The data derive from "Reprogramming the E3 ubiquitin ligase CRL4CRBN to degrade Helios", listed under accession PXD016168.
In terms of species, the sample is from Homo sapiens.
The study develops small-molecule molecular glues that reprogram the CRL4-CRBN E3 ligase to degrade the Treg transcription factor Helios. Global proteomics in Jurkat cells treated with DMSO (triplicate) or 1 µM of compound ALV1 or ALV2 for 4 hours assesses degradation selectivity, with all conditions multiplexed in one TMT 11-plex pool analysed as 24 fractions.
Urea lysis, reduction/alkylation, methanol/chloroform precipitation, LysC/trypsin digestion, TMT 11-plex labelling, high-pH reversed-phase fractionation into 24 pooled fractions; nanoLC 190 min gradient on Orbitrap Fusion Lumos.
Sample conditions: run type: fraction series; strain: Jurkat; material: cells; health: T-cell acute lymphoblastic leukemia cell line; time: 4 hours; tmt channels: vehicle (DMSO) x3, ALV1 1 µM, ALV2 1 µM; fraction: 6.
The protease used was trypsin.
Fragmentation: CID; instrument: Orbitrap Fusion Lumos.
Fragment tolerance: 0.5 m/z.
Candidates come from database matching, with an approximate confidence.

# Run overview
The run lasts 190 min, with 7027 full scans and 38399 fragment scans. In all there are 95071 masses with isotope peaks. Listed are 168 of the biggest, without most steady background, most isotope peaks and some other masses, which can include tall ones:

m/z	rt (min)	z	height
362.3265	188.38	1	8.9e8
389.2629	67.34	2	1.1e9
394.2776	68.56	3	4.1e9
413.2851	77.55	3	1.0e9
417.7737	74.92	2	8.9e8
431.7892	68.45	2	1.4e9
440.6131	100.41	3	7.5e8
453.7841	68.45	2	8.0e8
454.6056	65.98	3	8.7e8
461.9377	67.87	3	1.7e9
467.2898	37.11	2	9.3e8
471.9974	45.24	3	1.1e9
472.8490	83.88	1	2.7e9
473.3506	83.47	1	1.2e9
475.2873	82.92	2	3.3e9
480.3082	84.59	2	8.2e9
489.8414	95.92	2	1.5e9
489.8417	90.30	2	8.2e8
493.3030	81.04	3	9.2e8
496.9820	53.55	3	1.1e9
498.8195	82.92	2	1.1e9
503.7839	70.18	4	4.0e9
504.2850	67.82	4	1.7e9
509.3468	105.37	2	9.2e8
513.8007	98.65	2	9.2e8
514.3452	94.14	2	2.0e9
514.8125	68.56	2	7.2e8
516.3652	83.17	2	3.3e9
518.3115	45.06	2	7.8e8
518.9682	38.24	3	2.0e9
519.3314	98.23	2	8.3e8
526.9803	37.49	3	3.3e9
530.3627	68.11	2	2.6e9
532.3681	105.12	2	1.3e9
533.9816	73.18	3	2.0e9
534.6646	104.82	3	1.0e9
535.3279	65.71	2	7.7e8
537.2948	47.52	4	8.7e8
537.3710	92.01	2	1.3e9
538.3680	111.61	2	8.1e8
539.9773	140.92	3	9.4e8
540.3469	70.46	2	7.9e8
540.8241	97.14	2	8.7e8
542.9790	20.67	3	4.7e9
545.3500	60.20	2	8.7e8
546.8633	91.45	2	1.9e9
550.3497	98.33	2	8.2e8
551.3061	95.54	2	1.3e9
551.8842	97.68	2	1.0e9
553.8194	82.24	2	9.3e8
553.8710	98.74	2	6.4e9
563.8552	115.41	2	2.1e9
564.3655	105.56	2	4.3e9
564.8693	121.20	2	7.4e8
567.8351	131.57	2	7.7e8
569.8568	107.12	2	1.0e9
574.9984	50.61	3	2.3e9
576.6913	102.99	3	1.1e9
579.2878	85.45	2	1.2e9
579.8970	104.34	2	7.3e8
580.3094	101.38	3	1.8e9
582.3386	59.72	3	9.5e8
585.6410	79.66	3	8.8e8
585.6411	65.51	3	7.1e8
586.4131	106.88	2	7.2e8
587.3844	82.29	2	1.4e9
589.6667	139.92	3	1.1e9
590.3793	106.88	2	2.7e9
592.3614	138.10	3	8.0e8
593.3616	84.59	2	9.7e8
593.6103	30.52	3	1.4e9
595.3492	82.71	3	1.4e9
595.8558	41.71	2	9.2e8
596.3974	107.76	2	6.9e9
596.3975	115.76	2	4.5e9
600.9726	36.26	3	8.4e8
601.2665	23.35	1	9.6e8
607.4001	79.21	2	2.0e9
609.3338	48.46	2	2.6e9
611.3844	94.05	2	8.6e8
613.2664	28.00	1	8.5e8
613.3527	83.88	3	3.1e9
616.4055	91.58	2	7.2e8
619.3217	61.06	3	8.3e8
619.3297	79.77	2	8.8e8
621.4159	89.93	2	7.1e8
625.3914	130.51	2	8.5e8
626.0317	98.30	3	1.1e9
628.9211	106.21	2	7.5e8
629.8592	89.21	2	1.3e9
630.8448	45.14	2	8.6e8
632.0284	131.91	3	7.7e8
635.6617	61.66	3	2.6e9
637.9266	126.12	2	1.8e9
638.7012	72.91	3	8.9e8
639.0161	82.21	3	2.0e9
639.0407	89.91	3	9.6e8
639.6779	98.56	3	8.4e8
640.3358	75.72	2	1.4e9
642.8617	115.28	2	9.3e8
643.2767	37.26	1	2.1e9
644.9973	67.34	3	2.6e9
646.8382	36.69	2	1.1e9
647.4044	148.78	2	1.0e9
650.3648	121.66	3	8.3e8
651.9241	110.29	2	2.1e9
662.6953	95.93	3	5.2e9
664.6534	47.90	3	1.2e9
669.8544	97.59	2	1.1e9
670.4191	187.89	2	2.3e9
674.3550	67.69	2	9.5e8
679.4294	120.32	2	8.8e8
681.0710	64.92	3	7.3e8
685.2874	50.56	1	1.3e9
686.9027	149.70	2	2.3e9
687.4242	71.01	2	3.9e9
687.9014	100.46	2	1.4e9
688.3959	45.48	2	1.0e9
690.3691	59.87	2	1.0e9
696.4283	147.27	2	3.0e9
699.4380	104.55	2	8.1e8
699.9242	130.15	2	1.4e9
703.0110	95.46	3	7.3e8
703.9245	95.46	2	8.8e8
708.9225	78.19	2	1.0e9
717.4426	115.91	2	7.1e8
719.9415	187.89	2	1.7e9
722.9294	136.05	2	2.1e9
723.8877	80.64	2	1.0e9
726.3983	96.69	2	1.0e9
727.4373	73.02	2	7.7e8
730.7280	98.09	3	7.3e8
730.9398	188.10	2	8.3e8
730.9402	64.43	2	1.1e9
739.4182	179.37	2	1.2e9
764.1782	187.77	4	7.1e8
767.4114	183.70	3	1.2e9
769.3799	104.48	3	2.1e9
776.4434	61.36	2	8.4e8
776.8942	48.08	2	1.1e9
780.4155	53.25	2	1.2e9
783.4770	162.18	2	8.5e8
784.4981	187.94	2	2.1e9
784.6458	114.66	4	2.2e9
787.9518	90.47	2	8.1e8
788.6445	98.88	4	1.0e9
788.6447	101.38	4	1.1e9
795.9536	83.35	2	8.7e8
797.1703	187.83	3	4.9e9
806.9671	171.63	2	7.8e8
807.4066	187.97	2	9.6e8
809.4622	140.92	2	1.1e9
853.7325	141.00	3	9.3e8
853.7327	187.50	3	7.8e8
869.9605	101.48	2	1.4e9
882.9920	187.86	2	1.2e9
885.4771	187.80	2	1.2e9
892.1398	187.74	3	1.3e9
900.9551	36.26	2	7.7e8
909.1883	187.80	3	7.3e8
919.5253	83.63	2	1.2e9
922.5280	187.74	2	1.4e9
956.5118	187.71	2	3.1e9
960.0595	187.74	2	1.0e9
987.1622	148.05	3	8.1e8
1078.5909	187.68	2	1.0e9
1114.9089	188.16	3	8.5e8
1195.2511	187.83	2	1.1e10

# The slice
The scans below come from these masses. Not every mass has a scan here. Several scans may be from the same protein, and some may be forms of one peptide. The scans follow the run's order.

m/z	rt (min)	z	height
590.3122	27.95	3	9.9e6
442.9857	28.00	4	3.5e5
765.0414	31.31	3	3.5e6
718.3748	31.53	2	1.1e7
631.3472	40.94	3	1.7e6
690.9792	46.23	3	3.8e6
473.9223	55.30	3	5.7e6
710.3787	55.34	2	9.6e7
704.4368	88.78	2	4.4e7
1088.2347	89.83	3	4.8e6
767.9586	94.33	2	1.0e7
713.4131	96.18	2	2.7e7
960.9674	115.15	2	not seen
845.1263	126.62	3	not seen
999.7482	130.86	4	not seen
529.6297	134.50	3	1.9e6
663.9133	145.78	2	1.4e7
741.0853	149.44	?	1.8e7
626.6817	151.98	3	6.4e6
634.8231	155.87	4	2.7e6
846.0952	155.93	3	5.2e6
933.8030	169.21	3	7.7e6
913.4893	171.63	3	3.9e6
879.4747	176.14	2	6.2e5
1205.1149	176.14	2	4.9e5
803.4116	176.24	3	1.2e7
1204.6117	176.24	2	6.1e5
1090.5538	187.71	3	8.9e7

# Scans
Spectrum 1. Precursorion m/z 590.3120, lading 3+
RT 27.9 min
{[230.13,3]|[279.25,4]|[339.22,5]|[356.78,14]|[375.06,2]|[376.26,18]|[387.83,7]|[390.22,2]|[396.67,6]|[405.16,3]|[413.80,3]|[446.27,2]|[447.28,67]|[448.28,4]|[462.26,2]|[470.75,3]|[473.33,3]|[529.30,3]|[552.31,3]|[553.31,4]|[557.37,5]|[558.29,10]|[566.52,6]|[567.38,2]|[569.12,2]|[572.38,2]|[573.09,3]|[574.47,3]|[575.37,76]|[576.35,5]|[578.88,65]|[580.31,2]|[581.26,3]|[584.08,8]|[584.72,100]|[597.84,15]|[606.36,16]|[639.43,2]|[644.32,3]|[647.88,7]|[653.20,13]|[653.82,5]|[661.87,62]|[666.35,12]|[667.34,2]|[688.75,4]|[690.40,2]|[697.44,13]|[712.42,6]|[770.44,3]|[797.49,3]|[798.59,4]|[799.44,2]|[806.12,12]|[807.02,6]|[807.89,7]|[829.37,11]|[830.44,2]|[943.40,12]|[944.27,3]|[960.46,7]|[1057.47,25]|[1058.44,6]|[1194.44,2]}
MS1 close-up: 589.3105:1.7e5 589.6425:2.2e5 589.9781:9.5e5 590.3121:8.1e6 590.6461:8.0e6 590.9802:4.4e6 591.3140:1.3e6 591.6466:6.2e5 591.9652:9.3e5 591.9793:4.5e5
Candidate sequences: {"[TMT6plex]-C[Carbamidomethyl]YLYNNHQAK[TMT6plex]": 0.99}
From: N-alpha-acetyltransferase 35, NatC auxiliary subunit (NAA35, Q5VZE5)
Explained peaks:
| m/z | ion |
|---|---|
| 575.37 | y3 |
| 447.28 | y2 |
| 661.87 | b8++ |
| 1057.47 | b6 |
| 376.26 | y1 |
| 597.84 | b7++ |
| 356.78 | y4++ |
| 697.44 | b9++ |
| 653.20 | b8-H2O++ or b8-NH3++ |
| 943.40 | b5 |
| 666.35 | b3 |
| 829.37 | b4 |
| 558.29 | y3-NH3 |
| 712.42 | y4 |
| 1058.44 | b6 iso1 |
| 557.37 | y3-H2O |
| 576.35 | y3 iso1 |
| 448.28 | y2 iso1 |
| 553.31 | b2 |
| 470.75 | y6++ |
| 944.27 | b5 iso1 |
| 413.80 | y5++ |
| 529.30 | b6++ |
| 552.31 | y7++ |
| 1194.44 | b7 |
| 690.40 | y9++ |
| 390.22 | b1 |
| 830.44 | b4 iso1 |
| 667.34 | b3 iso1 |

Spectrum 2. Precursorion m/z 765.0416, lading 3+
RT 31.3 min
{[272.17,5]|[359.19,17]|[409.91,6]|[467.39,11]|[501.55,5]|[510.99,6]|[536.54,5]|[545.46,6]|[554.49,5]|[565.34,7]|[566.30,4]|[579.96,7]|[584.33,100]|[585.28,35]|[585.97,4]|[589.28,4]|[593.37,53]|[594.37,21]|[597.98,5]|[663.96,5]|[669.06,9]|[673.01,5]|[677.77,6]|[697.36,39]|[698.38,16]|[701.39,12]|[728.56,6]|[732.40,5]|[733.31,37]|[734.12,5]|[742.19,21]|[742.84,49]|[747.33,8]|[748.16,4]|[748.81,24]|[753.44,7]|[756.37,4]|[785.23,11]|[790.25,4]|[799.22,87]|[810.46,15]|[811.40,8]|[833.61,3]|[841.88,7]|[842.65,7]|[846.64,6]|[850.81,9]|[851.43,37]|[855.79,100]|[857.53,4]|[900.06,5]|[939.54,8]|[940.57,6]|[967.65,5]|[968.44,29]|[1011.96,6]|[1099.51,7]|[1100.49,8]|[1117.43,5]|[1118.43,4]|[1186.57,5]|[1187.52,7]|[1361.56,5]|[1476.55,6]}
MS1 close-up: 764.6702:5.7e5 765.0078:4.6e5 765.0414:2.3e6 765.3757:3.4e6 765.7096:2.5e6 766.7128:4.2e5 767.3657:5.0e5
Candidate sequences: {"[TMT6plex]-EPHPQDSSSC[Carbamidomethyl]EILPSQPR": 0.99}
From: Amyloid beta precursor protein binding family B member 2 (APBB2, Q92870)
Explained peaks:
| m/z | ion |
|---|---|
| 584.33 | y5 |
| 855.79 | b13++ |
| 799.22 | b12++ |
| 593.37 | b3 |
| 697.36 | y6 |
| 733.31 | b11-H2O++ |
| 585.28 | y5 iso1 |
| 968.44 | y17++ |
| 594.37 | b3 iso1 |
| 742.19 | b11++ |
| 359.19 | b1 |
| 698.38 | y6 iso1 |
| 810.46 | y7 |
| 467.39 | b6++ |
| 669.06 | b10-H2O++ |
| 850.81 | y15++ |
| 811.40 | y7 iso1 |
| 939.54 | y8 |
| 841.88 | y15-H2O++ |
| 565.34 | a3 |
| 1099.51 | y9 |
| 409.91 | b5++ |
| 677.77 | b10++ |
| 1186.57 | y10 |
| 597.98 | b9++ |
| 272.17 | y2 |

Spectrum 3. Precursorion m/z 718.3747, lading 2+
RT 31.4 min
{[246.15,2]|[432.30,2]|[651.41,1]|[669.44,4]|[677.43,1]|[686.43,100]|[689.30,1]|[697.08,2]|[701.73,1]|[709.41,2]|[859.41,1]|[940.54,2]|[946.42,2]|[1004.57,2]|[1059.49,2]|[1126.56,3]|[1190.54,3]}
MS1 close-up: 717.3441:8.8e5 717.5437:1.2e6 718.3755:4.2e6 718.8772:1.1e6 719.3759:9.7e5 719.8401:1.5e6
Candidate sequences: {"[TMT6plex]-M[Oxidation]LSGIGAEGEAR": 0.90}
From: Chromatin assembly factor 1 subunit B (CHAF1B, Q13112)
Explained peaks:
| m/z | ion |
|---|---|
| 1190.54 | b10 |
| 432.30 | y4 |
| 1004.57 | b8 |
| 246.15 | y2 |
| 946.42 | y10 |
| 1059.49 | y11 |
| 689.30 | y7 |
| 859.41 | y9 |

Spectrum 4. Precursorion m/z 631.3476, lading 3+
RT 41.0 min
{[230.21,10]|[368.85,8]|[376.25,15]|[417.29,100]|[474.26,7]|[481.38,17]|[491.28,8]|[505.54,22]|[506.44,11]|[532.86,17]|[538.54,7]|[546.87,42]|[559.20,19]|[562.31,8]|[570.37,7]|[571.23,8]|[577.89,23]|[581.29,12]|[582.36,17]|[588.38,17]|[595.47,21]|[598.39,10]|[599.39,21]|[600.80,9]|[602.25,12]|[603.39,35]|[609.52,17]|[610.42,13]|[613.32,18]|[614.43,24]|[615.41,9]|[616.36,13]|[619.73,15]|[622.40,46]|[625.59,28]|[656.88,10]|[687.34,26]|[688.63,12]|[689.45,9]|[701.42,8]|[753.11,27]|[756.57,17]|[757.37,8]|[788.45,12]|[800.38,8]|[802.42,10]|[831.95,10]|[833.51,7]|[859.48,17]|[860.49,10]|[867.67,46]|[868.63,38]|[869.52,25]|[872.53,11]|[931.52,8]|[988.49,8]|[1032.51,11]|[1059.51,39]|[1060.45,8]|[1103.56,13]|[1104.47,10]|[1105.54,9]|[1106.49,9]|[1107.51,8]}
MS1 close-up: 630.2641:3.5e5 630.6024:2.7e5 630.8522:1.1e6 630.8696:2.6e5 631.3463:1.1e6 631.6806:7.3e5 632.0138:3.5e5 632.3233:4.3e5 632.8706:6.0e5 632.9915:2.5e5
Candidate sequences: {"[TMT6plex]-K[TMT6plex]MDAGMIGNQVNR": 0.99}
From: N-alpha-acetyltransferase 35, NatC auxiliary subunit (NAA35, Q5VZE5)
Explained peaks:
| m/z | ion |
|---|---|
| 417.29 | b3++ |
| 546.87 | b6++ |
| 1059.51 | y10 |
| 603.39 | b7++ |
| 625.59 | p-H2O+++ |
| 753.11 | b10++ |
| 687.34 | y6 |
| 613.32 | y5-NH3 |
| 859.48 | b12++ |
| 481.38 | b5++ |
| 802.42 | b11++ |
| 800.38 | y7 |
| 701.42 | b2-NH3 |
| 931.52 | y8 |
| 988.49 | y9 |
| 1060.45 | y10 iso1 |
| 833.51 | b3 |

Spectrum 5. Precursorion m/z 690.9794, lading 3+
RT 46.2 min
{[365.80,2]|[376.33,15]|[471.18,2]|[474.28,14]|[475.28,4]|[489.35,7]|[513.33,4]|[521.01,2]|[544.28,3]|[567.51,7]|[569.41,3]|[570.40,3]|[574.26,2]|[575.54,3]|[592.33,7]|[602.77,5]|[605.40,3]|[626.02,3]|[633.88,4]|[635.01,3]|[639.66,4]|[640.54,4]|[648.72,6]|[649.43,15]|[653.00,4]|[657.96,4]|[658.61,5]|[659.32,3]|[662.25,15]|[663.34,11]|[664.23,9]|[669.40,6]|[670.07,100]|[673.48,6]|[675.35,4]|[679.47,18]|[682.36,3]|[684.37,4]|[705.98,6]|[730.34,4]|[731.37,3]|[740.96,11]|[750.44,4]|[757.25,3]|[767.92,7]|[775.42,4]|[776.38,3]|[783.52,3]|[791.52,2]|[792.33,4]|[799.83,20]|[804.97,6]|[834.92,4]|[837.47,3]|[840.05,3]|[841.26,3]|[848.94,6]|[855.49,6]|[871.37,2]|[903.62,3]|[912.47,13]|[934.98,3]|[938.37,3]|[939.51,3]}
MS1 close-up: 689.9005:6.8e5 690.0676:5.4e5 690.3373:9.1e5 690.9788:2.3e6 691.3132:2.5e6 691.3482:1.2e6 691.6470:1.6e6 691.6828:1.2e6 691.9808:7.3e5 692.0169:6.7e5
Candidate sequences: {"[TMT6plex]-EDPWNC[Carbamidomethyl]YM[Oxidation]C[Carbamidomethyl]GHK[TMT6plex]": 0.99}
From: DNA (cytosine-5)-methyltransferase 3A (DNMT3A, Q9Y6K1)
Explained peaks:
| m/z | ion |
|---|---|
| 799.83 | y10++ |
| 662.25 | b8-H2O++ |
| 376.33 | y1 |
| 474.28 | b2 |
| 475.28 | b2 iso1 |
| 730.34 | y4 |
| 513.33 | y2 |
| 871.37 | b5 |

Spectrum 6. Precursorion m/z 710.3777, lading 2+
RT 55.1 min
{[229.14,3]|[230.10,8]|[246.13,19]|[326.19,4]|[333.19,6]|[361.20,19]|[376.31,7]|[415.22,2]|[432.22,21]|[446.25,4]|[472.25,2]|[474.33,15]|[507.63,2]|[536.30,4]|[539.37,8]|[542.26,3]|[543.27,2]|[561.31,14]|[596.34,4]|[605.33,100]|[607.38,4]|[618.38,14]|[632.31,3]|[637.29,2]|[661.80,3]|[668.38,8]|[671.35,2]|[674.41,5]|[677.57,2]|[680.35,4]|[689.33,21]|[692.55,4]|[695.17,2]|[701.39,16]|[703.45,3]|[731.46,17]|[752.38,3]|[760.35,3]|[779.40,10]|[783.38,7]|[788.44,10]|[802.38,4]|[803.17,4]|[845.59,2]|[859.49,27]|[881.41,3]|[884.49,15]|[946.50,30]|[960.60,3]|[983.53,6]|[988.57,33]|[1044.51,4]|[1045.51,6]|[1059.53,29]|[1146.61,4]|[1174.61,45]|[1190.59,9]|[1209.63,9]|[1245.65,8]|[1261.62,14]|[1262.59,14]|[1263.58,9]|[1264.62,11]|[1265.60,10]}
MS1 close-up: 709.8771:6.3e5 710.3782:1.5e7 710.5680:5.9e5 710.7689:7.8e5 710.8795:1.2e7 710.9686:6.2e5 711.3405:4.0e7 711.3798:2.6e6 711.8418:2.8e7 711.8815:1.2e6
Compared with scan 3, this peptide measures about 15.99 Da lighter. Recurring here: that scan's y2, y4, y7, y10 and y11. Moved by the same mass: scan 3's b8 to 988.57, b10 to 1174.61.
Candidate sequences: {"[TMT6plex]-MLSGIGAEGEAR": 0.99}
From: Chromatin assembly factor 1 subunit B (CHAF1B, Q13112)
Explained peaks:
| m/z | ion |
|---|---|
| 1174.61 | b10 |
| 988.57 | b8 |
| 946.50 | y10 |
| 1059.53 | y11 |
| 859.49 | b7 or y9 |
| 689.33 | y7 |
| 432.22 | y4 |
| 361.20 | b1 |
| 246.13 | y2 |
| 731.46 | b5 |
| 701.39 | p-H2O++ |
| 474.33 | b2 |
| 618.38 | b4 |
| 561.31 | y5 or b3 |
| 788.44 | b6 |
| 1245.65 | b11 |
| 1045.51 | b9 |
| 333.19 | a1 |
| 802.38 | y8 |
| 1146.61 | a10 |
| 446.25 | a2 |
| 703.45 | a5 |
| 229.14 | y2-NH3 |
| 960.60 | a8 |
| 632.31 | y6 |
| 671.35 | y7-H2O |
| 415.22 | y4-NH3 |

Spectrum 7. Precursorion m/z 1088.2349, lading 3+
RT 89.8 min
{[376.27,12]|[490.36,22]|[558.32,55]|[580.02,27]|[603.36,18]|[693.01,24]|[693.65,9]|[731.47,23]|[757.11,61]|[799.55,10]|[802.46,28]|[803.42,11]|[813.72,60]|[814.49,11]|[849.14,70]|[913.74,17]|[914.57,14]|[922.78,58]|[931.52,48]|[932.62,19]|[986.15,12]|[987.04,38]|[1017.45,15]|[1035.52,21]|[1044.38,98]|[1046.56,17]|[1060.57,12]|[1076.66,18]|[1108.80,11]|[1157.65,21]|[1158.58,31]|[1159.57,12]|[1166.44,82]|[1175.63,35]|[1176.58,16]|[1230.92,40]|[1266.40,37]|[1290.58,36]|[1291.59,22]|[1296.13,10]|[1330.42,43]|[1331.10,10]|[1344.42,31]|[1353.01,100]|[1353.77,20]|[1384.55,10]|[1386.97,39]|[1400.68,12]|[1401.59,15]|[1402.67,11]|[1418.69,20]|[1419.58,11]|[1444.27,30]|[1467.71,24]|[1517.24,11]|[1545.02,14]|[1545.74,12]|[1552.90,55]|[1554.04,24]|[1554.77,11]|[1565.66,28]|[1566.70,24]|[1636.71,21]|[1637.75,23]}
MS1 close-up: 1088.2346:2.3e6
Candidate sequences: {"[TMT6plex]-VNDNK[TMT6plex]EPEQIAFQDEDEAQLNK[TMT6plex] as its M+1 isotope": 0.45, "[TMT6plex]-VNDNK[TMT6plex]EPEQ[Deamidated]IAFQDEDEAQLNK[TMT6plex]": 0.25, "[TMT6plex]-VNDNK[TMT6plex]EPEQIAFQ[Deamidated]DEDEAQLNK[TMT6plex]": 0.15, "[TMT6plex]-VNDN[Deamidated]K[TMT6plex]EPEQIAFQDEDEAQLNK[TMT6plex]": 0.10}
Either deamidation, or the instrument picked a heavier isotope.
From: Chromatin assembly factor 1 subunit B (CHAF1B, Q13112)
Explained peaks for the first candidate:
| m/z | ion |
|---|---|
| 1353.01 | y19++ |
| 1044.38 | b14++ |
| 1166.44 | b16++ |
| 849.14 | b11++ |
| 757.11 | b9++ |
| 813.72 | b10++ |
| 922.78 | b12++ |
| 558.32 | b3 |
| 931.52 | y6 |
| 1330.42 | b19++ |
| 1230.92 | b17++ |
| 1386.97 | b20++ |
| 1266.40 | b18++ |
| 1290.58 | y9 |
| 1175.63 | y8 |
| 1158.58 | b6 |
| 1565.66 | y11 |
| 802.46 | y5 |
| 580.02 | b6++ |
| 1467.71 | y21++ |
| 1566.70 | y11 iso1 |
| 693.01 | b8++ |
| 731.47 | y4 |
| 1637.75 | y12 iso1 |
| 1291.59 | y9 iso1 |
| 490.36 | y2 |
| 1636.71 | y12 |
| 1035.52 | b14-NH3++ or b14-H2O++ |
| 1418.69 | y10 |
| 932.62 | y6 iso1 |
| 603.36 | y3 |
| 1046.56 | y7 |
| 1176.58 | y8 iso1 |
| 1400.68 | y10-H2O |
| 1159.57 | b6 iso1 |
| 376.27 | y1 |
| 1108.80 | b15++ |
| 803.42 | y5 iso1 |
| 1419.58 | y10 iso1 |
| 1296.13 | y18++ |

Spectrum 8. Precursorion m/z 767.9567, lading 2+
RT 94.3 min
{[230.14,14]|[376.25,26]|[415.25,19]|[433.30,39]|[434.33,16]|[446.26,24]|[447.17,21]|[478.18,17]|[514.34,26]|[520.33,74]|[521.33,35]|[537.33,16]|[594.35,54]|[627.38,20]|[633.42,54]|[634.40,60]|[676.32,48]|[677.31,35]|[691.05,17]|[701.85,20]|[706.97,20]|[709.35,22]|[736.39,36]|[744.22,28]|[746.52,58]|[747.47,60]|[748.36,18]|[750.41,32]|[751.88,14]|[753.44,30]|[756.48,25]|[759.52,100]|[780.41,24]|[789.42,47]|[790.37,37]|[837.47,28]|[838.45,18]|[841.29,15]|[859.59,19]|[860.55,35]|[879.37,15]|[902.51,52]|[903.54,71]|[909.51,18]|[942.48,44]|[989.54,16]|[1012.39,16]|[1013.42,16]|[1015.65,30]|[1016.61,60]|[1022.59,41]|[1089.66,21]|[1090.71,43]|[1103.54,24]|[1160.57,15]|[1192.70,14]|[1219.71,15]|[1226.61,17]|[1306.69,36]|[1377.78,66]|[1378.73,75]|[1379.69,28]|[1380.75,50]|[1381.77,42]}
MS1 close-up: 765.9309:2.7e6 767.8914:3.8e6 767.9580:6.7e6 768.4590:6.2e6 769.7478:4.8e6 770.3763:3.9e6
Candidate sequences: {"[TMT6plex]-SETELLLSGK[TMT6plex]": 0.99}
From: Diacylglycerol kinase delta (DGKD, Q16760)
Explained peaks:
| m/z | ion |
|---|---|
| 520.33 | y3 |
| 746.52 | y5 |
| 633.42 | y4 |
| 902.51 | b6 |
| 676.32 | b4 |
| 789.42 | b5 |
| 433.30 | y2 |
| 521.33 | y3 iso1 |
| 1015.65 | b7 |
| 376.25 | y1 |
| 446.26 | b2 |
| 1089.66 | y8 |
| 415.25 | y2-H2O |
| 859.59 | y6 |

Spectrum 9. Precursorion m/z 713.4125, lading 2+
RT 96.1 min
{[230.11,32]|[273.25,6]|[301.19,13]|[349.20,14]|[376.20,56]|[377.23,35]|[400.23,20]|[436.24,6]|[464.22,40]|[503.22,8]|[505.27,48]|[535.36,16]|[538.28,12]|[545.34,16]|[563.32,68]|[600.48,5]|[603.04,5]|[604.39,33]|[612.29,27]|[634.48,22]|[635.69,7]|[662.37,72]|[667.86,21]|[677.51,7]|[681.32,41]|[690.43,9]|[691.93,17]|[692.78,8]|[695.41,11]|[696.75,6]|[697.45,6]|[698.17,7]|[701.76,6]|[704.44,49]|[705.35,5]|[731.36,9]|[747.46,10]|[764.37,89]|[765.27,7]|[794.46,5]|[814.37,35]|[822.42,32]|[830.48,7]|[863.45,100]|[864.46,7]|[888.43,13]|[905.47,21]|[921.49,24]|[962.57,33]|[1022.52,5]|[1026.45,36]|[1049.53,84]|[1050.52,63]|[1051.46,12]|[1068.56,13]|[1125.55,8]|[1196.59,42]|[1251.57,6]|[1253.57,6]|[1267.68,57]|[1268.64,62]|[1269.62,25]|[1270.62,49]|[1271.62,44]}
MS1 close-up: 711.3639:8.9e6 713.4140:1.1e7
Candidate sequences: {"[TMT6plex]-FSVVC[Carbamidomethyl]VEK[TMT6plex]": 0.99}
From: DNA (cytosine-5)-methyltransferase 3A (DNMT3A, Q9Y6K1)
Explained peaks:
| m/z | ion |
|---|---|
| 863.45 | y5 |
| 764.37 | y4 |
| 1049.53 | y7 |
| 662.37 | b4 |
| 563.32 | b3 |
| 376.20 | y1 |
| 704.44 | p-H2O++ |
| 505.27 | y2 |
| 464.22 | b2 |
| 604.39 | y3 |
| 962.57 | y6 |
| 822.42 | b5 |
| 921.49 | b6 |
| 535.36 | a3 |
| 545.34 | b3-H2O |
| 349.20 | a1 |
| 765.27 | y4 iso1 |
| 864.46 | y5 iso1 |
| 436.24 | a2 |
| 1022.52 | a7 |
| 794.46 | a5 |

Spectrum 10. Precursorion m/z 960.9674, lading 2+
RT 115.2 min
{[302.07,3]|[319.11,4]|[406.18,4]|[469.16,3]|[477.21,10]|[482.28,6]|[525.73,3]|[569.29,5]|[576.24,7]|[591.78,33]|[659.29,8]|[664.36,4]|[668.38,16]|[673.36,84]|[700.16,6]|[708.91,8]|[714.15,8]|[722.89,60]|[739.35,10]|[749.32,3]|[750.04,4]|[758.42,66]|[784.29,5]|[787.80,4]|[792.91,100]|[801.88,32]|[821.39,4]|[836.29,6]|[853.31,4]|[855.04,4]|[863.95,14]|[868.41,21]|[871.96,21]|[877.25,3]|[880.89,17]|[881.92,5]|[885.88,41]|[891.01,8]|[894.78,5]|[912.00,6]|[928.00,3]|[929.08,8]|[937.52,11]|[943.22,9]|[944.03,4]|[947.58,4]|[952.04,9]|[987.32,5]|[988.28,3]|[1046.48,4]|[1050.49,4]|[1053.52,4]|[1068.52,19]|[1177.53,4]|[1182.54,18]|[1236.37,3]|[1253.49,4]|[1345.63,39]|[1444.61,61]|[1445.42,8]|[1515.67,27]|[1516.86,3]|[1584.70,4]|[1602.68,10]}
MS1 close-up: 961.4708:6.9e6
Candidate sequences: {"[TMT6plex]-DHSVAESLNYVASWN": 0.99}
From: Delta(3,5)-Delta(2,4)-dienoyl-CoA isomerase, mitochondrial (ECH1, Q13011)
Explained peaks:
| m/z | ion |
|---|---|
| 792.91 | b13-H2O++ |
| 673.36 | b10++ |
| 758.42 | b12++ |
| 1444.61 | b11 |
| 722.89 | b11++ |
| 1345.63 | b10 |
| 591.78 | b9++ |
| 801.88 | b13++ |
| 1515.67 | b12 |
| 868.41 | b6 |
| 1068.52 | b8 |
| 1182.54 | y10 or b9 |
| 668.38 | b4 |
| 937.52 | b7-H2O |
| 477.21 | y4 |
| 1602.68 | b13 |
| 739.35 | y6 or b5 |
| 952.04 | p-H2O++ |
| 1445.42 | b11 iso1 |
| 576.24 | y5 |
| 836.29 | y7-NH3 |
| 482.28 | b2 |
| 569.29 | b3 |
| 1053.52 | y9 |
| 1584.70 | b13-H2O |
| 319.11 | y2 |
| 1253.49 | y11 |
| 853.31 | y7 |
| 406.18 | y3 |
| 1050.49 | b8-H2O |
| 302.07 | y2-NH3 |
| 1516.86 | b12 iso1 |

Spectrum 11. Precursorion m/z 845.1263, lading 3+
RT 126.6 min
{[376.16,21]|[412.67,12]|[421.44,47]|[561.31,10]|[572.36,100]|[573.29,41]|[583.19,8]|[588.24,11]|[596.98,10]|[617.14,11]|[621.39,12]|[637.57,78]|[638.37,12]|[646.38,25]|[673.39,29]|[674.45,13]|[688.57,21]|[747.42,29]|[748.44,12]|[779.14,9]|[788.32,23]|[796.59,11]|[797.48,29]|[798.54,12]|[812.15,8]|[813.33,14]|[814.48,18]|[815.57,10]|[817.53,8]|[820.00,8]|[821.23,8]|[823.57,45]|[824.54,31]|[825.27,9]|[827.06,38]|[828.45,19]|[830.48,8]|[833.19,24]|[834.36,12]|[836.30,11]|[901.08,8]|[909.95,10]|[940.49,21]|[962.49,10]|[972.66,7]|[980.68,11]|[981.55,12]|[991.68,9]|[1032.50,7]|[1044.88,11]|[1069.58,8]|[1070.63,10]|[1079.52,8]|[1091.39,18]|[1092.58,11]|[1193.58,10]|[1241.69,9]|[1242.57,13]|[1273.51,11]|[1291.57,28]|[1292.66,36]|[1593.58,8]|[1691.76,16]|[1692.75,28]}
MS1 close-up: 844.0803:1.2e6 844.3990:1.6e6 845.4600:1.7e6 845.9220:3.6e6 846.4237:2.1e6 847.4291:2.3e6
Candidate sequences: not identified

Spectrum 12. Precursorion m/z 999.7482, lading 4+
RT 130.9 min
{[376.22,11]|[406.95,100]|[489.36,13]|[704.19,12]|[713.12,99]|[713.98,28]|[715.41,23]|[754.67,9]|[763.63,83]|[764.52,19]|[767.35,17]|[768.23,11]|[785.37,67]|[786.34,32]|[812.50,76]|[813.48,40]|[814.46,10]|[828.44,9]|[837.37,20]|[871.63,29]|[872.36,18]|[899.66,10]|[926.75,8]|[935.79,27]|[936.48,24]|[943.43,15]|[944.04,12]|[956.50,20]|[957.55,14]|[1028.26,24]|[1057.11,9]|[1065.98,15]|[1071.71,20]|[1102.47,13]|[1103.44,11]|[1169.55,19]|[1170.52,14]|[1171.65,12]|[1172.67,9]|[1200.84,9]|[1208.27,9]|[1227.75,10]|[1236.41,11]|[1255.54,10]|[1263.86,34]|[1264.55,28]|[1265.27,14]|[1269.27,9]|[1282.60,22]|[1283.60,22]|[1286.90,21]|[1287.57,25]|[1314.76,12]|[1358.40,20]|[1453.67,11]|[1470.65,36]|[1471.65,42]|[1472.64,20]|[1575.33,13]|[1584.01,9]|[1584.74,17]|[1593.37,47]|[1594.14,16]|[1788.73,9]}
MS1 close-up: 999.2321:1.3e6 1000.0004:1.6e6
Candidate sequences: {"TDTPPSSVPTSVISTPSTEEIQSETPGDAQGSPPELK[TMT6plex]": 0.90}
From: Chromatin assembly factor 1 subunit B (CHAF1B, Q13112)
Explained peaks:
| m/z | ion |
|---|---|
| 406.95 | y5++ |
| 713.12 | y12++ |
| 763.63 | y13++ |
| 812.50 | y5 |
| 785.37 | b8 |
| 813.48 | y5 iso1 |
| 1470.65 | b15 |
| 1263.86 | y22++ |
| 786.34 | b8 iso1 |
| 871.63 | y15++ |
| 1264.55 | b13-H2O |
| 715.41 | y4 |
| 1282.60 | b13 |
| 1286.90 | b25++ |
| 956.50 | y7 |
| 1169.55 | b12 |
| 767.35 | b8-H2O |
| 943.43 | b19++ |
| 957.55 | y7 iso1 |
| 1170.52 | b12 iso1 |
| 489.36 | y2 |
| 376.22 | y1 |

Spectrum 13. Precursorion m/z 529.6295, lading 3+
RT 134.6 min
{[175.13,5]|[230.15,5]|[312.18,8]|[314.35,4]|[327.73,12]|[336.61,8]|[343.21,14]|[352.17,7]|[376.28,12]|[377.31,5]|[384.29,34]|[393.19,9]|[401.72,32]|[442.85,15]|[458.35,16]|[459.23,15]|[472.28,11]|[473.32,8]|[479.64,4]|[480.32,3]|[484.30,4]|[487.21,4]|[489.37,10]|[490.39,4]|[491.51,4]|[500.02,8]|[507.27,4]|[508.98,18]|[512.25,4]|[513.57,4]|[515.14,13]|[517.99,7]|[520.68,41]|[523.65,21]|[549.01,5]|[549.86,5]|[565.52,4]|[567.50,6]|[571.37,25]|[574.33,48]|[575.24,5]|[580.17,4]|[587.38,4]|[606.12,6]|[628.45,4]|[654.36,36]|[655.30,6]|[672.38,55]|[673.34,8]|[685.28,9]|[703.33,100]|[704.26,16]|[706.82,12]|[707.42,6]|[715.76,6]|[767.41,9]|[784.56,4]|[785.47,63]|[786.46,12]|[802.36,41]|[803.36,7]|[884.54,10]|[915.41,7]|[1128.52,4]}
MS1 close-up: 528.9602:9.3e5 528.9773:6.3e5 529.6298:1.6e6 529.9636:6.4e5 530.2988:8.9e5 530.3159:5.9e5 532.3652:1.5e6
Candidate sequences: {"[TMT6plex]-EIVTLVEDFHR": 0.99}
From: Zinc finger protein 174 (ZNF174, Q15697)
Explained peaks:
| m/z | ion |
|---|---|
| 703.33 | y5 |
| 785.47 | b5 |
| 672.38 | b4 |
| 574.33 | y4 |
| 802.36 | y6 |
| 654.36 | b4-H2O |
| 384.29 | b5-H2O++ |
| 401.72 | y6++ |
| 571.37 | b3 |
| 523.65 | p-H2O+++ |
| 508.98 | y8++ |
| 704.26 | y5 iso1 |
| 458.35 | y7++ |
| 459.23 | y3 |
| 442.85 | b6++ |
| 343.21 | y5-H2O++ |
| 786.46 | b5 iso1 |
| 706.82 | b10++ |
| 472.28 | b2 |
| 884.54 | b6 |
| 685.28 | y5-H2O |
| 767.41 | b5-H2O |
| 312.18 | y2 |
| 673.34 | b4 iso1 |
| 803.36 | y6 iso1 |
| 352.17 | y5++ |
| 915.41 | y7 |
| 655.30 | b4-H2O iso1 |
| 575.24 | y4 iso1 |
| 175.13 | y1 |
| 230.15 | y3++ |
| 507.27 | b7++ |
| 1128.52 | b8 |

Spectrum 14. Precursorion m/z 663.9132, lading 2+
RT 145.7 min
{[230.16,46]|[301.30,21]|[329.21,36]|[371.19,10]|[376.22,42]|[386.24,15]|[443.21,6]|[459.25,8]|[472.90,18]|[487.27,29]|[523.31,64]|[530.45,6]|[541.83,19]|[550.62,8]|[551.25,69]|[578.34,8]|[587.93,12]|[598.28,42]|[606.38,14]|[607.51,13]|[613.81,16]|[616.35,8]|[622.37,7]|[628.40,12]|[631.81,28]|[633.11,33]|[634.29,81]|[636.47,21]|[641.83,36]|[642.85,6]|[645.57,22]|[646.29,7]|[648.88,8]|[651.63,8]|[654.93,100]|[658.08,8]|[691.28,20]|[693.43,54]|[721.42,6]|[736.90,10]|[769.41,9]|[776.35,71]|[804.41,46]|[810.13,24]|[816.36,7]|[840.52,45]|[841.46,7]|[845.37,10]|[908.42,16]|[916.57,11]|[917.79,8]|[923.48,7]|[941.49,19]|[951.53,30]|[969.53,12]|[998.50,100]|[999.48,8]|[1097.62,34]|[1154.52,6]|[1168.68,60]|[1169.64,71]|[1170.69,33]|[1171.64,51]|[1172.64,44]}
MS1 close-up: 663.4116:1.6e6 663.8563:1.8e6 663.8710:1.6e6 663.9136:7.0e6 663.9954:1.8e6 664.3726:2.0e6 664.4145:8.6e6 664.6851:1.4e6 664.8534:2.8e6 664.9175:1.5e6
Candidate sequences: {"[TMT6plex]-VGTFGIFK[TMT6plex]": 0.99}
From: RAB6A-GEF complex partner protein 2 (RGP1, Q92546)
Explained peaks:
| m/z | ion |
|---|---|
| 654.93 | p-H2O++ |
| 998.50 | y7 |
| 634.29 | b4 |
| 523.31 | y2 |
| 693.43 | y4 |
| 804.41 | b6 |
| 840.52 | y5 |
| 376.22 | y1 |
| 329.21 | b1 |
| 951.53 | b7 |
| 487.27 | b3 |
| 636.47 | y3 |
| 301.30 | a1 |
| 691.28 | b5 |
| 941.49 | y6 |
| 386.24 | b2 |
| 606.38 | a4 |
| 616.35 | b4-H2O |
| 999.48 | y7 iso1 |
| 459.25 | a3 |
| 841.46 | y5 iso1 |

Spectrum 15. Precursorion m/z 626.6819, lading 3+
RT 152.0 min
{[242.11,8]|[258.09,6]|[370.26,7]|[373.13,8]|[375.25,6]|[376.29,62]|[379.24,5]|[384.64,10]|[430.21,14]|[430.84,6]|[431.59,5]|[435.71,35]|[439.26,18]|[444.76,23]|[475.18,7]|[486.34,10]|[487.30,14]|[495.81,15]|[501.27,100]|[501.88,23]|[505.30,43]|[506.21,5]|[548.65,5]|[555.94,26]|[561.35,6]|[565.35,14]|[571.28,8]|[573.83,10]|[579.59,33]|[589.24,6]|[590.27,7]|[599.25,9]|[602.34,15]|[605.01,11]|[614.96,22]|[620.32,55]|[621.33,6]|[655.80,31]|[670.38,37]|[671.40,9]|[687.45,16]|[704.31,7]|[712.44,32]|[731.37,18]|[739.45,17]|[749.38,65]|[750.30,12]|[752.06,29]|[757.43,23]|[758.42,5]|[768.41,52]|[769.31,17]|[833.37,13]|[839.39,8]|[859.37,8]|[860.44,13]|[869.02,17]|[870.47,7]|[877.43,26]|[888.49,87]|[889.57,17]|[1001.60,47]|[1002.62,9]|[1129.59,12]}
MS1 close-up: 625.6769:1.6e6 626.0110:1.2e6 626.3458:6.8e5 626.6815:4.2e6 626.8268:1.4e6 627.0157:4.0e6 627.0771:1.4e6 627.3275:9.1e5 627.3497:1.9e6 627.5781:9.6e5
Candidate sequences: {"[TMT6plex]-VEIVSMLQEDEK[TMT6plex]": 0.99}
From: Serine/threonine-protein phosphatase 4 regulatory subunit 3B (PPP4R3B, Q5MIZ7)
Explained peaks:
| m/z | ion |
|---|---|
| 501.27 | b7++ |
| 888.49 | b6 |
| 749.38 | y4 |
| 376.29 | y1 |
| 620.32 | y3 |
| 1001.60 | b7 |
| 505.30 | y2 |
| 670.38 | b4 |
| 435.71 | b6-H2O++ |
| 752.06 | b11++ |
| 877.43 | y5 |
| 444.76 | b6++ |
| 757.43 | b5 |
| 731.37 | y4-H2O |
| 439.26 | y5++ |
| 739.45 | b5-H2O |
| 889.57 | b6 iso1 |
| 687.45 | b10++ |
| 495.81 | y6++ |
| 602.34 | y3-H2O |
| 565.35 | b8++ |
| 860.44 | y5-NH3 |
| 750.30 | y4 iso1 |
| 1129.59 | b8 |
| 605.01 | y8++ |
| 1002.62 | b7 iso1 |
| 671.40 | b4 iso1 |
| 571.28 | b3 |
| 859.37 | y5-H2O |
| 870.47 | b6-H2O |
| 375.25 | y4++ |
| 561.35 | y7++ |
| 621.33 | y3 iso1 |
| 506.21 | y2 iso1 |
| 379.24 | b5++ |
| 758.42 | b5 iso1 |

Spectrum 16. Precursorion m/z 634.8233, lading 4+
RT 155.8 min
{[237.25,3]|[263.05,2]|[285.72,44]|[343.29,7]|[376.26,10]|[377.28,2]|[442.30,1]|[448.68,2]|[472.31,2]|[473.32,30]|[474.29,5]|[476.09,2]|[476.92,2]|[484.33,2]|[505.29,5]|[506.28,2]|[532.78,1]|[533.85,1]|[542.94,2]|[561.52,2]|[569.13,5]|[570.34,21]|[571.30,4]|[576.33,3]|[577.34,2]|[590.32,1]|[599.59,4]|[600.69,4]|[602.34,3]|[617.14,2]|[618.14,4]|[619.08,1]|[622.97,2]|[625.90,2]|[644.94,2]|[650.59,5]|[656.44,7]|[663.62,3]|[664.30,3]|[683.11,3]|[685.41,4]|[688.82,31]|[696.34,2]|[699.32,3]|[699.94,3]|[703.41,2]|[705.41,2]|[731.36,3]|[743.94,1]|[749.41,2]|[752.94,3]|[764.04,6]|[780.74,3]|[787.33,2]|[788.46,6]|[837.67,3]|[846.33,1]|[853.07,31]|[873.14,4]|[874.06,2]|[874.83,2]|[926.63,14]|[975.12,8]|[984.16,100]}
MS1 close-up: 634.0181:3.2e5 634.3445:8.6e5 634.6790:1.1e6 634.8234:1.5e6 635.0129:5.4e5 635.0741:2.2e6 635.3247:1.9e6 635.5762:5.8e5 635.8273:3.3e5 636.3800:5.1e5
Candidate sequences: {"[TMT6plex]-LQMFFANNHDQEFDPPK[TMT6plex]": 0.99}
From: DNA (cytosine-5)-methyltransferase 3A (DNMT3A, Q9Y6K1)
Explained peaks:
| m/z | ion |
|---|---|
| 984.16 | b14++ |
| 285.72 | y3++ |
| 853.07 | b12++ |
| 473.32 | y2 |
| 570.34 | y3 |
| 926.63 | b13++ |
| 376.26 | y1 |
| 975.12 | b14-H2O++ |
| 343.29 | b1 |
| 788.46 | b11++ |
| 474.29 | y2 iso1 |
| 571.30 | y3 iso1 |
| 685.41 | y4 |
| 731.36 | b4-H2O |
| 237.25 | y2++ |
| 602.34 | b3 |
| 749.41 | b4 |
| 377.28 | y1 iso1 |

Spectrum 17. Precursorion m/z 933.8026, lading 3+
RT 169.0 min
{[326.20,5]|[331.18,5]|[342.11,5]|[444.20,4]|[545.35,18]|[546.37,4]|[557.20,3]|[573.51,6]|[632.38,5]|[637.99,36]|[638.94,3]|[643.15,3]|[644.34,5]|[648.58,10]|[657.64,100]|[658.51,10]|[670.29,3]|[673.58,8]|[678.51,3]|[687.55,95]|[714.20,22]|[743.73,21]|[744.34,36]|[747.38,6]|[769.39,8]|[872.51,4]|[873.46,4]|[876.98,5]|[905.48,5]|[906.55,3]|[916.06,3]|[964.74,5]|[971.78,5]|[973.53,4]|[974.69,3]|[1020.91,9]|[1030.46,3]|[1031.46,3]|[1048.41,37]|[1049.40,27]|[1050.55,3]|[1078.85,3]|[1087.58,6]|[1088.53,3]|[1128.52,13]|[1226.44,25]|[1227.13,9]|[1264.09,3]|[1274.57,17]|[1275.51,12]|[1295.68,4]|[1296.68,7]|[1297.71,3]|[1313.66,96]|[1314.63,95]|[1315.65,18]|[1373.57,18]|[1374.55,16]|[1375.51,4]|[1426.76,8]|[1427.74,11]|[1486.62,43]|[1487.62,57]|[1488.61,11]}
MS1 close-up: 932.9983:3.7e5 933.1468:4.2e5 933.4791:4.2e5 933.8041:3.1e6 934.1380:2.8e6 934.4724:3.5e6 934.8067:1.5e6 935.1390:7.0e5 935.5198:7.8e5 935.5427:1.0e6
Candidate sequences: {"[TMT6plex]-C[Carbamidomethyl]LEDGEDPEVIPENTDLVTLGVR": 0.99}
From: snRNA-activating protein complex subunit 3 (SNAPC3, Q92966)
Explained peaks:
| m/z | ion |
|---|---|
| 657.64 | y12++ |
| 1313.66 | y12 |
| 687.55 | b10++ |
| 1314.63 | y12 iso1 |
| 1486.62 | b11 |
| 1048.41 | b7 |
| 637.99 | b9++ |
| 744.34 | b11++ |
| 1049.40 | b7 iso1 |
| 714.20 | y13++ |
| 1373.57 | b10 |
| 545.35 | y5 |
| 1274.57 | b9 |
| 1374.55 | b10 iso1 |
| 1128.52 | b18++ |
| 1275.51 | b9 iso1 |
| 648.58 | y12-H2O++ |
| 1426.76 | y13 |
| 1296.68 | y12-NH3 |
| 747.38 | b4 |
| 1087.58 | y10 |
| 331.18 | y3 |
| 644.34 | y6 |
| 876.98 | y16++ |
| 632.38 | b3 |
| 1295.68 | y12-H2O |
| 872.51 | y8 |
| 546.37 | y5 iso1 |
| 973.53 | y9 |
| 444.20 | y4 |
| 1297.71 | y12-NH3 iso1 |
| 1088.53 | y10 iso1 |
| 1030.46 | b7-H2O |

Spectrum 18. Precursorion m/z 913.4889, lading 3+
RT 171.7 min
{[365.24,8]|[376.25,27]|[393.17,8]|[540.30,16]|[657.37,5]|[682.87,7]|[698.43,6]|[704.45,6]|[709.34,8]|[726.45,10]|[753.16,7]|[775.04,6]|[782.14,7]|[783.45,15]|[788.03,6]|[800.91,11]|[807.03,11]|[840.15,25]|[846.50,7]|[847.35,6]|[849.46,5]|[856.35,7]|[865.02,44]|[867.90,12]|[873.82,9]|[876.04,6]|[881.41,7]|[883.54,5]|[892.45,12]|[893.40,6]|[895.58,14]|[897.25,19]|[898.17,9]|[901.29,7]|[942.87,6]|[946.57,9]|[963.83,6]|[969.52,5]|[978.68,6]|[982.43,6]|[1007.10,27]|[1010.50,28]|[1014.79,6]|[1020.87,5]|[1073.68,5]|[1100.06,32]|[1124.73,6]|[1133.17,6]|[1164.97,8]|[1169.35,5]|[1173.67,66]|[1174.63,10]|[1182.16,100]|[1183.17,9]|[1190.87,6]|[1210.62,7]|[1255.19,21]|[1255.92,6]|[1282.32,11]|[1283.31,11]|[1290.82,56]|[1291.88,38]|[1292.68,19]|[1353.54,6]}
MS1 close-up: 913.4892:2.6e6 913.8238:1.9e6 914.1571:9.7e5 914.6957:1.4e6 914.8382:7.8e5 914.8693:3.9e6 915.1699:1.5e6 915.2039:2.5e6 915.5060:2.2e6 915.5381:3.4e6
Candidate sequences: {"[TMT6plex]-YFWGNLPGMNRPLASTVNDK[TMT6plex]": 0.99}
From: DNA (cytosine-5)-methyltransferase 3A (DNMT3A, Q9Y6K1)
Explained peaks:
| m/z | ion |
|---|---|
| 1182.16 | b19++ |
| 1173.67 | y9 |
| 865.02 | y14++ |
| 1100.06 | y18++ |
| 1010.50 | b6 |
| 376.25 | y1 |
| 1007.10 | y17++ |
| 540.30 | b2 |
| 783.45 | b4 or b11++ |
| 892.45 | y6 |
| 1174.63 | y9 iso1 |
| 726.45 | b3 |
| 946.57 | y7-NH3 |
| 709.34 | b3-NH3 |
| 393.17 | b1 |
| 365.24 | a1 |
| 893.40 | y6 iso1 |
| 978.68 | y16++ |
| 788.03 | y12++ |
| 698.43 | a3 |
| 1124.73 | b18++ |
| 704.45 | y4 |
| 969.52 | y16-H2O++ |

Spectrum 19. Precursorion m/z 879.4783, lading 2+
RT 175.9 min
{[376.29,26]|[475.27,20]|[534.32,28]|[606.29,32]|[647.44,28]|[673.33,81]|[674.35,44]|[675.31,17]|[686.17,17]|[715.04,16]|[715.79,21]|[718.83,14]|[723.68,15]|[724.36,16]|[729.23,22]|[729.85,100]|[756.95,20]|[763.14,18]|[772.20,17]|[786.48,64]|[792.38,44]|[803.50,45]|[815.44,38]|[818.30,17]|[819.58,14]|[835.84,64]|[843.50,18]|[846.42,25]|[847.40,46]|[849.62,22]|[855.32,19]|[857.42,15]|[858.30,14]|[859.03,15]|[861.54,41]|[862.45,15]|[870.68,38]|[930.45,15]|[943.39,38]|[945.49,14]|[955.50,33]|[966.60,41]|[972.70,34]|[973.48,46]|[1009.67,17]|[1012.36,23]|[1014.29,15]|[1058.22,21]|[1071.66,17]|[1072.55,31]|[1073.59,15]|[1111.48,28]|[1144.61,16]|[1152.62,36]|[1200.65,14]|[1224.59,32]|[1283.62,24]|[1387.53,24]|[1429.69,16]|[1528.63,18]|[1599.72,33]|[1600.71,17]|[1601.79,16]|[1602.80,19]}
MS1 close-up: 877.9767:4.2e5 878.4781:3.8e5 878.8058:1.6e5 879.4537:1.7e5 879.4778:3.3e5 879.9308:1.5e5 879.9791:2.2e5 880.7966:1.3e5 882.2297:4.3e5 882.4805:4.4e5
Candidate sequences: {"[TMT6plex]-NMMWYGVLGTK[TMT6plex]": 0.99}
From: Diacylglycerol kinase delta (DGKD, Q16760)
Explained peaks:
| m/z | ion |
|---|---|
| 803.50 | y6 |
| 792.38 | b4 |
| 966.60 | y7 |
| 870.68 | p-H2O++ |
| 1152.62 | y8 |
| 955.50 | b5 |
| 1224.59 | b8 |
| 606.29 | b3 |
| 1111.48 | b7 |
| 647.44 | y4 |
| 534.32 | y3 |
| 376.29 | y1 |
| 1283.62 | y9 |
| 1012.36 | b6 |
| 475.27 | b2 |

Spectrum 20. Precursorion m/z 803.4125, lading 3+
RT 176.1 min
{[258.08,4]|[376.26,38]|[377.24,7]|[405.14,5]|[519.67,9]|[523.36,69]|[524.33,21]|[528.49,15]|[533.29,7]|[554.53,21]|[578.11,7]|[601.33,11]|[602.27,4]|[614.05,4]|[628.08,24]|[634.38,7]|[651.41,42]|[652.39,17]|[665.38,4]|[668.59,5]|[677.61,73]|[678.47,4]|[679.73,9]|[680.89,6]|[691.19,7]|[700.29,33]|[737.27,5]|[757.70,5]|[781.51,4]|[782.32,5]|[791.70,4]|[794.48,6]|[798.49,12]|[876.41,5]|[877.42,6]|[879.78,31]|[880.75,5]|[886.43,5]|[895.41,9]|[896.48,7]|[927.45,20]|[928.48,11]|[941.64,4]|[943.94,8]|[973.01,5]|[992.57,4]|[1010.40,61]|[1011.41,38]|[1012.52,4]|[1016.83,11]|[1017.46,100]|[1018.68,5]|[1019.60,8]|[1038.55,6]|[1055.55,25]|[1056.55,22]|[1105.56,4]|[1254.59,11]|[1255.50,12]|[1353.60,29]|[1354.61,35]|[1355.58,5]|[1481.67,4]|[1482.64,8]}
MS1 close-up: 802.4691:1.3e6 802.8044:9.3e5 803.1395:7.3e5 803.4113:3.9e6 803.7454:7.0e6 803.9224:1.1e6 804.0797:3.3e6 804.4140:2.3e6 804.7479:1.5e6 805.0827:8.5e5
Candidate sequences: {"[TMT6plex]-SANYETDPFVQEFQFK[TMT6plex]": 0.99}
From: Protein argonaute-3 (AGO3, Q9H9G7)
Explained peaks:
| m/z | ion |
|---|---|
| 1017.46 | b15++ |
| 677.61 | b10++ |
| 523.36 | y2 |
| 1010.40 | b7 |
| 651.41 | y3 |
| 1011.41 | b7 iso1 |
| 376.26 | y1 |
| 700.29 | y9++ |
| 879.78 | b13++ |
| 1353.60 | b10 |
| 1055.55 | y6 |
| 628.08 | b9++ |
| 554.53 | b8++ |
| 524.33 | y2 iso1 |
| 927.45 | y5 |
| 652.39 | y3 iso1 |
| 528.49 | y6++ |
| 798.49 | y4 |
| 928.48 | y5 iso1 |
| 1254.59 | b9 |
| 895.41 | b6 |
| 943.94 | b14++ |
| 634.38 | y3-NH3 |
| 377.24 | y1 iso1 |
| 794.48 | b5 |
| 877.42 | b6-H2O |
| 1038.55 | y6-NH3 |
| 665.38 | b4 |
| 781.51 | y4-NH3 |
| 1481.67 | b11 |

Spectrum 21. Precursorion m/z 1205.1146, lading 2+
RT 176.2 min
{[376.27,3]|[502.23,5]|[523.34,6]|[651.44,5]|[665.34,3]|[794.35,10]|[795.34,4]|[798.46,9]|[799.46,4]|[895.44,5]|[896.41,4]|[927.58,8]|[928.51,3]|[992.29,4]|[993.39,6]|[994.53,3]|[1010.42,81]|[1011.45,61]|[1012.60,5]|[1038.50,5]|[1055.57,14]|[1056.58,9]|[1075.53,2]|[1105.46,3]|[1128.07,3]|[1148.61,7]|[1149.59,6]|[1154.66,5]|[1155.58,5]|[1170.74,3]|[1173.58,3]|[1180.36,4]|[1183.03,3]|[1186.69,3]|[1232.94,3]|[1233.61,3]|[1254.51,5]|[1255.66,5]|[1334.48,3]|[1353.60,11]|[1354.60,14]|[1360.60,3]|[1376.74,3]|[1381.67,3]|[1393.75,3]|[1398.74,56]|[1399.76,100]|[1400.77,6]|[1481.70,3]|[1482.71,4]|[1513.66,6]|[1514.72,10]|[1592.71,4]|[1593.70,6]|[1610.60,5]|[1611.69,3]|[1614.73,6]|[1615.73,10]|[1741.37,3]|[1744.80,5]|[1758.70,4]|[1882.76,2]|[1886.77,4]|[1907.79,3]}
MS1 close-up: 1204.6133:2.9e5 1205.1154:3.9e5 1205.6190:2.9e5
Candidate sequences: {"[TMT6plex]-SANYETDPFVQEFQFK[TMT6plex] as its M+1 isotope": 0.95}
From: Protein argonaute-3 (AGO3, Q9H9G7)
Explained peaks:
| m/z | ion |
|---|---|
| 1010.42 | b7 |
| 1011.45 | b7 iso1 |
| 1398.74 | y9 |
| 1055.57 | y6 |
| 1353.60 | b10 |
| 794.35 | b5 |
| 1056.58 | y6 iso1 |
| 798.46 | y4 |
| 927.58 | y5 |
| 993.39 | b7-NH3 |
| 1614.73 | y11 |
| 1593.70 | b12-NH3 |
| 1513.66 | y10 |
| 523.34 | y2 |
| 502.23 | b3 |
| 1254.51 | b9 |
| 1610.60 | b12 |
| 895.44 | b6 |
| 1038.50 | y6-NH3 |
| 1154.66 | y7 |
| 1255.66 | b9 iso1 |
| 799.46 | y4 iso1 |
| 795.34 | b5 iso1 |
| 992.29 | b7-H2O |
| 1592.71 | b12-H2O |
| 1381.67 | y9-NH3 |
| 1611.69 | b12 iso1 |
| 1481.70 | b11 |
| 994.53 | b7-NH3 iso1 |
| 928.51 | y5 iso1 |
| 665.34 | b4 |
| 376.27 | y1 |

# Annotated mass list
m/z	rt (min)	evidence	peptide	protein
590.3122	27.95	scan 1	[TMT6plex]-C[Carbamidomethyl]YLYNNHQAK[TMT6plex]	NAA35
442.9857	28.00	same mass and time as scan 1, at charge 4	[TMT6plex]-C[Carbamidomethyl]YLYNNHQAK[TMT6plex]	NAA35
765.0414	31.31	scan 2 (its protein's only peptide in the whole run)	[TMT6plex]-EPHPQDSSSC[Carbamidomethyl]EILPSQPR	APBB2 (rests on one peptide)
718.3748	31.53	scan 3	[TMT6plex]-M[Oxidation]LSGIGAEGEAR	CHAF1B
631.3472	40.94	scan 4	[TMT6plex]-K[TMT6plex]MDAGMIGNQVNR	NAA35
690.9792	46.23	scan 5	[TMT6plex]-EDPWNC[Carbamidomethyl]YM[Oxidation]C[Carbamidomethyl]GHK[TMT6plex]	DNMT3A
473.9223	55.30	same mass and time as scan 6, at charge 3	[TMT6plex]-MLSGIGAEGEAR	CHAF1B
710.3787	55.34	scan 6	[TMT6plex]-MLSGIGAEGEAR	CHAF1B
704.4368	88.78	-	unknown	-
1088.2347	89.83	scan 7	[TMT6plex]-VNDNK[TMT6plex]EPEQIAFQDEDEAQLNK[TMT6plex] as its M+1 isotope (uncertain)	CHAF1B
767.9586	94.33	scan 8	[TMT6plex]-SETELLLSGK[TMT6plex]	DGKD
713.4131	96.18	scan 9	[TMT6plex]-FSVVC[Carbamidomethyl]VEK[TMT6plex]	DNMT3A
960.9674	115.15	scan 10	[TMT6plex]-DHSVAESLNYVASWN	ECH1
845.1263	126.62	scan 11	unknown	-
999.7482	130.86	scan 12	TDTPPSSVPTSVISTPSTEEIQSETPGDAQGSPPELK[TMT6plex]	CHAF1B
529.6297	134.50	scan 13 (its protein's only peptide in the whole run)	[TMT6plex]-EIVTLVEDFHR	ZNF174 (rests on one peptide)
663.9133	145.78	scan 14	[TMT6plex]-VGTFGIFK[TMT6plex]	RGP1
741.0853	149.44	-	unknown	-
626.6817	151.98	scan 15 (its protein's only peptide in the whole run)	[TMT6plex]-VEIVSMLQEDEK[TMT6plex]	PPP4R3B (rests on one peptide)
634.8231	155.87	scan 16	[TMT6plex]-LQMFFANNHDQEFDPPK[TMT6plex]	DNMT3A
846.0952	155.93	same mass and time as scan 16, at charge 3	[TMT6plex]-LQMFFANNHDQEFDPPK[TMT6plex]	DNMT3A
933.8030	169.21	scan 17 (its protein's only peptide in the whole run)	[TMT6plex]-C[Carbamidomethyl]LEDGEDPEVIPENTDLVTLGVR	SNAPC3 (rests on one peptide)
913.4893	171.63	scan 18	[TMT6plex]-YFWGNLPGMNRPLASTVNDK[TMT6plex]	DNMT3A
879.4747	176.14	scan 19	[TMT6plex]-NMMWYGVLGTK[TMT6plex]	DGKD
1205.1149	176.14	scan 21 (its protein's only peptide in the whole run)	[TMT6plex]-SANYETDPFVQEFQFK[TMT6plex] as its M+1 isotope	AGO3 (rests on one peptide)
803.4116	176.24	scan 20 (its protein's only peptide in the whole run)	[TMT6plex]-SANYETDPFVQEFQFK[TMT6plex]	AGO3 (rests on one peptide)
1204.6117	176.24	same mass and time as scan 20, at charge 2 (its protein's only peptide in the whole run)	[TMT6plex]-SANYETDPFVQEFQFK[TMT6plex]	AGO3 (rests on one peptide)
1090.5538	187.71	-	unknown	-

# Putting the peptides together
- Scans 1 and 4: 2 peptides of N-alpha-acetyltransferase 35, NatC auxiliary subunit (NAA35, Q5VZE5). These scans cover residues 69-81 and 409-418 of its 725 residues.
- Scans 3, 6, 7 and 12: 3 peptides of Chromatin assembly factor 1 subunit B (CHAF1B, Q13112). These scans cover residues 95-116, 212-223 and 507-543 of its 559 residues.
- Scans 5, 9, 16 and 18: 4 peptides of DNA (cytosine-5)-methyltransferase 3A (DNMT3A, Q9Y6K1). These scans cover residues 336-343, 578-589, 605-621 and 793-812 of its 912 residues.
- Scans 8 and 19: 2 peptides of Diacylglycerol kinase delta (DGKD, Q16760). These scans cover residues 797-807 and 1050-1059 of its 1214 residues.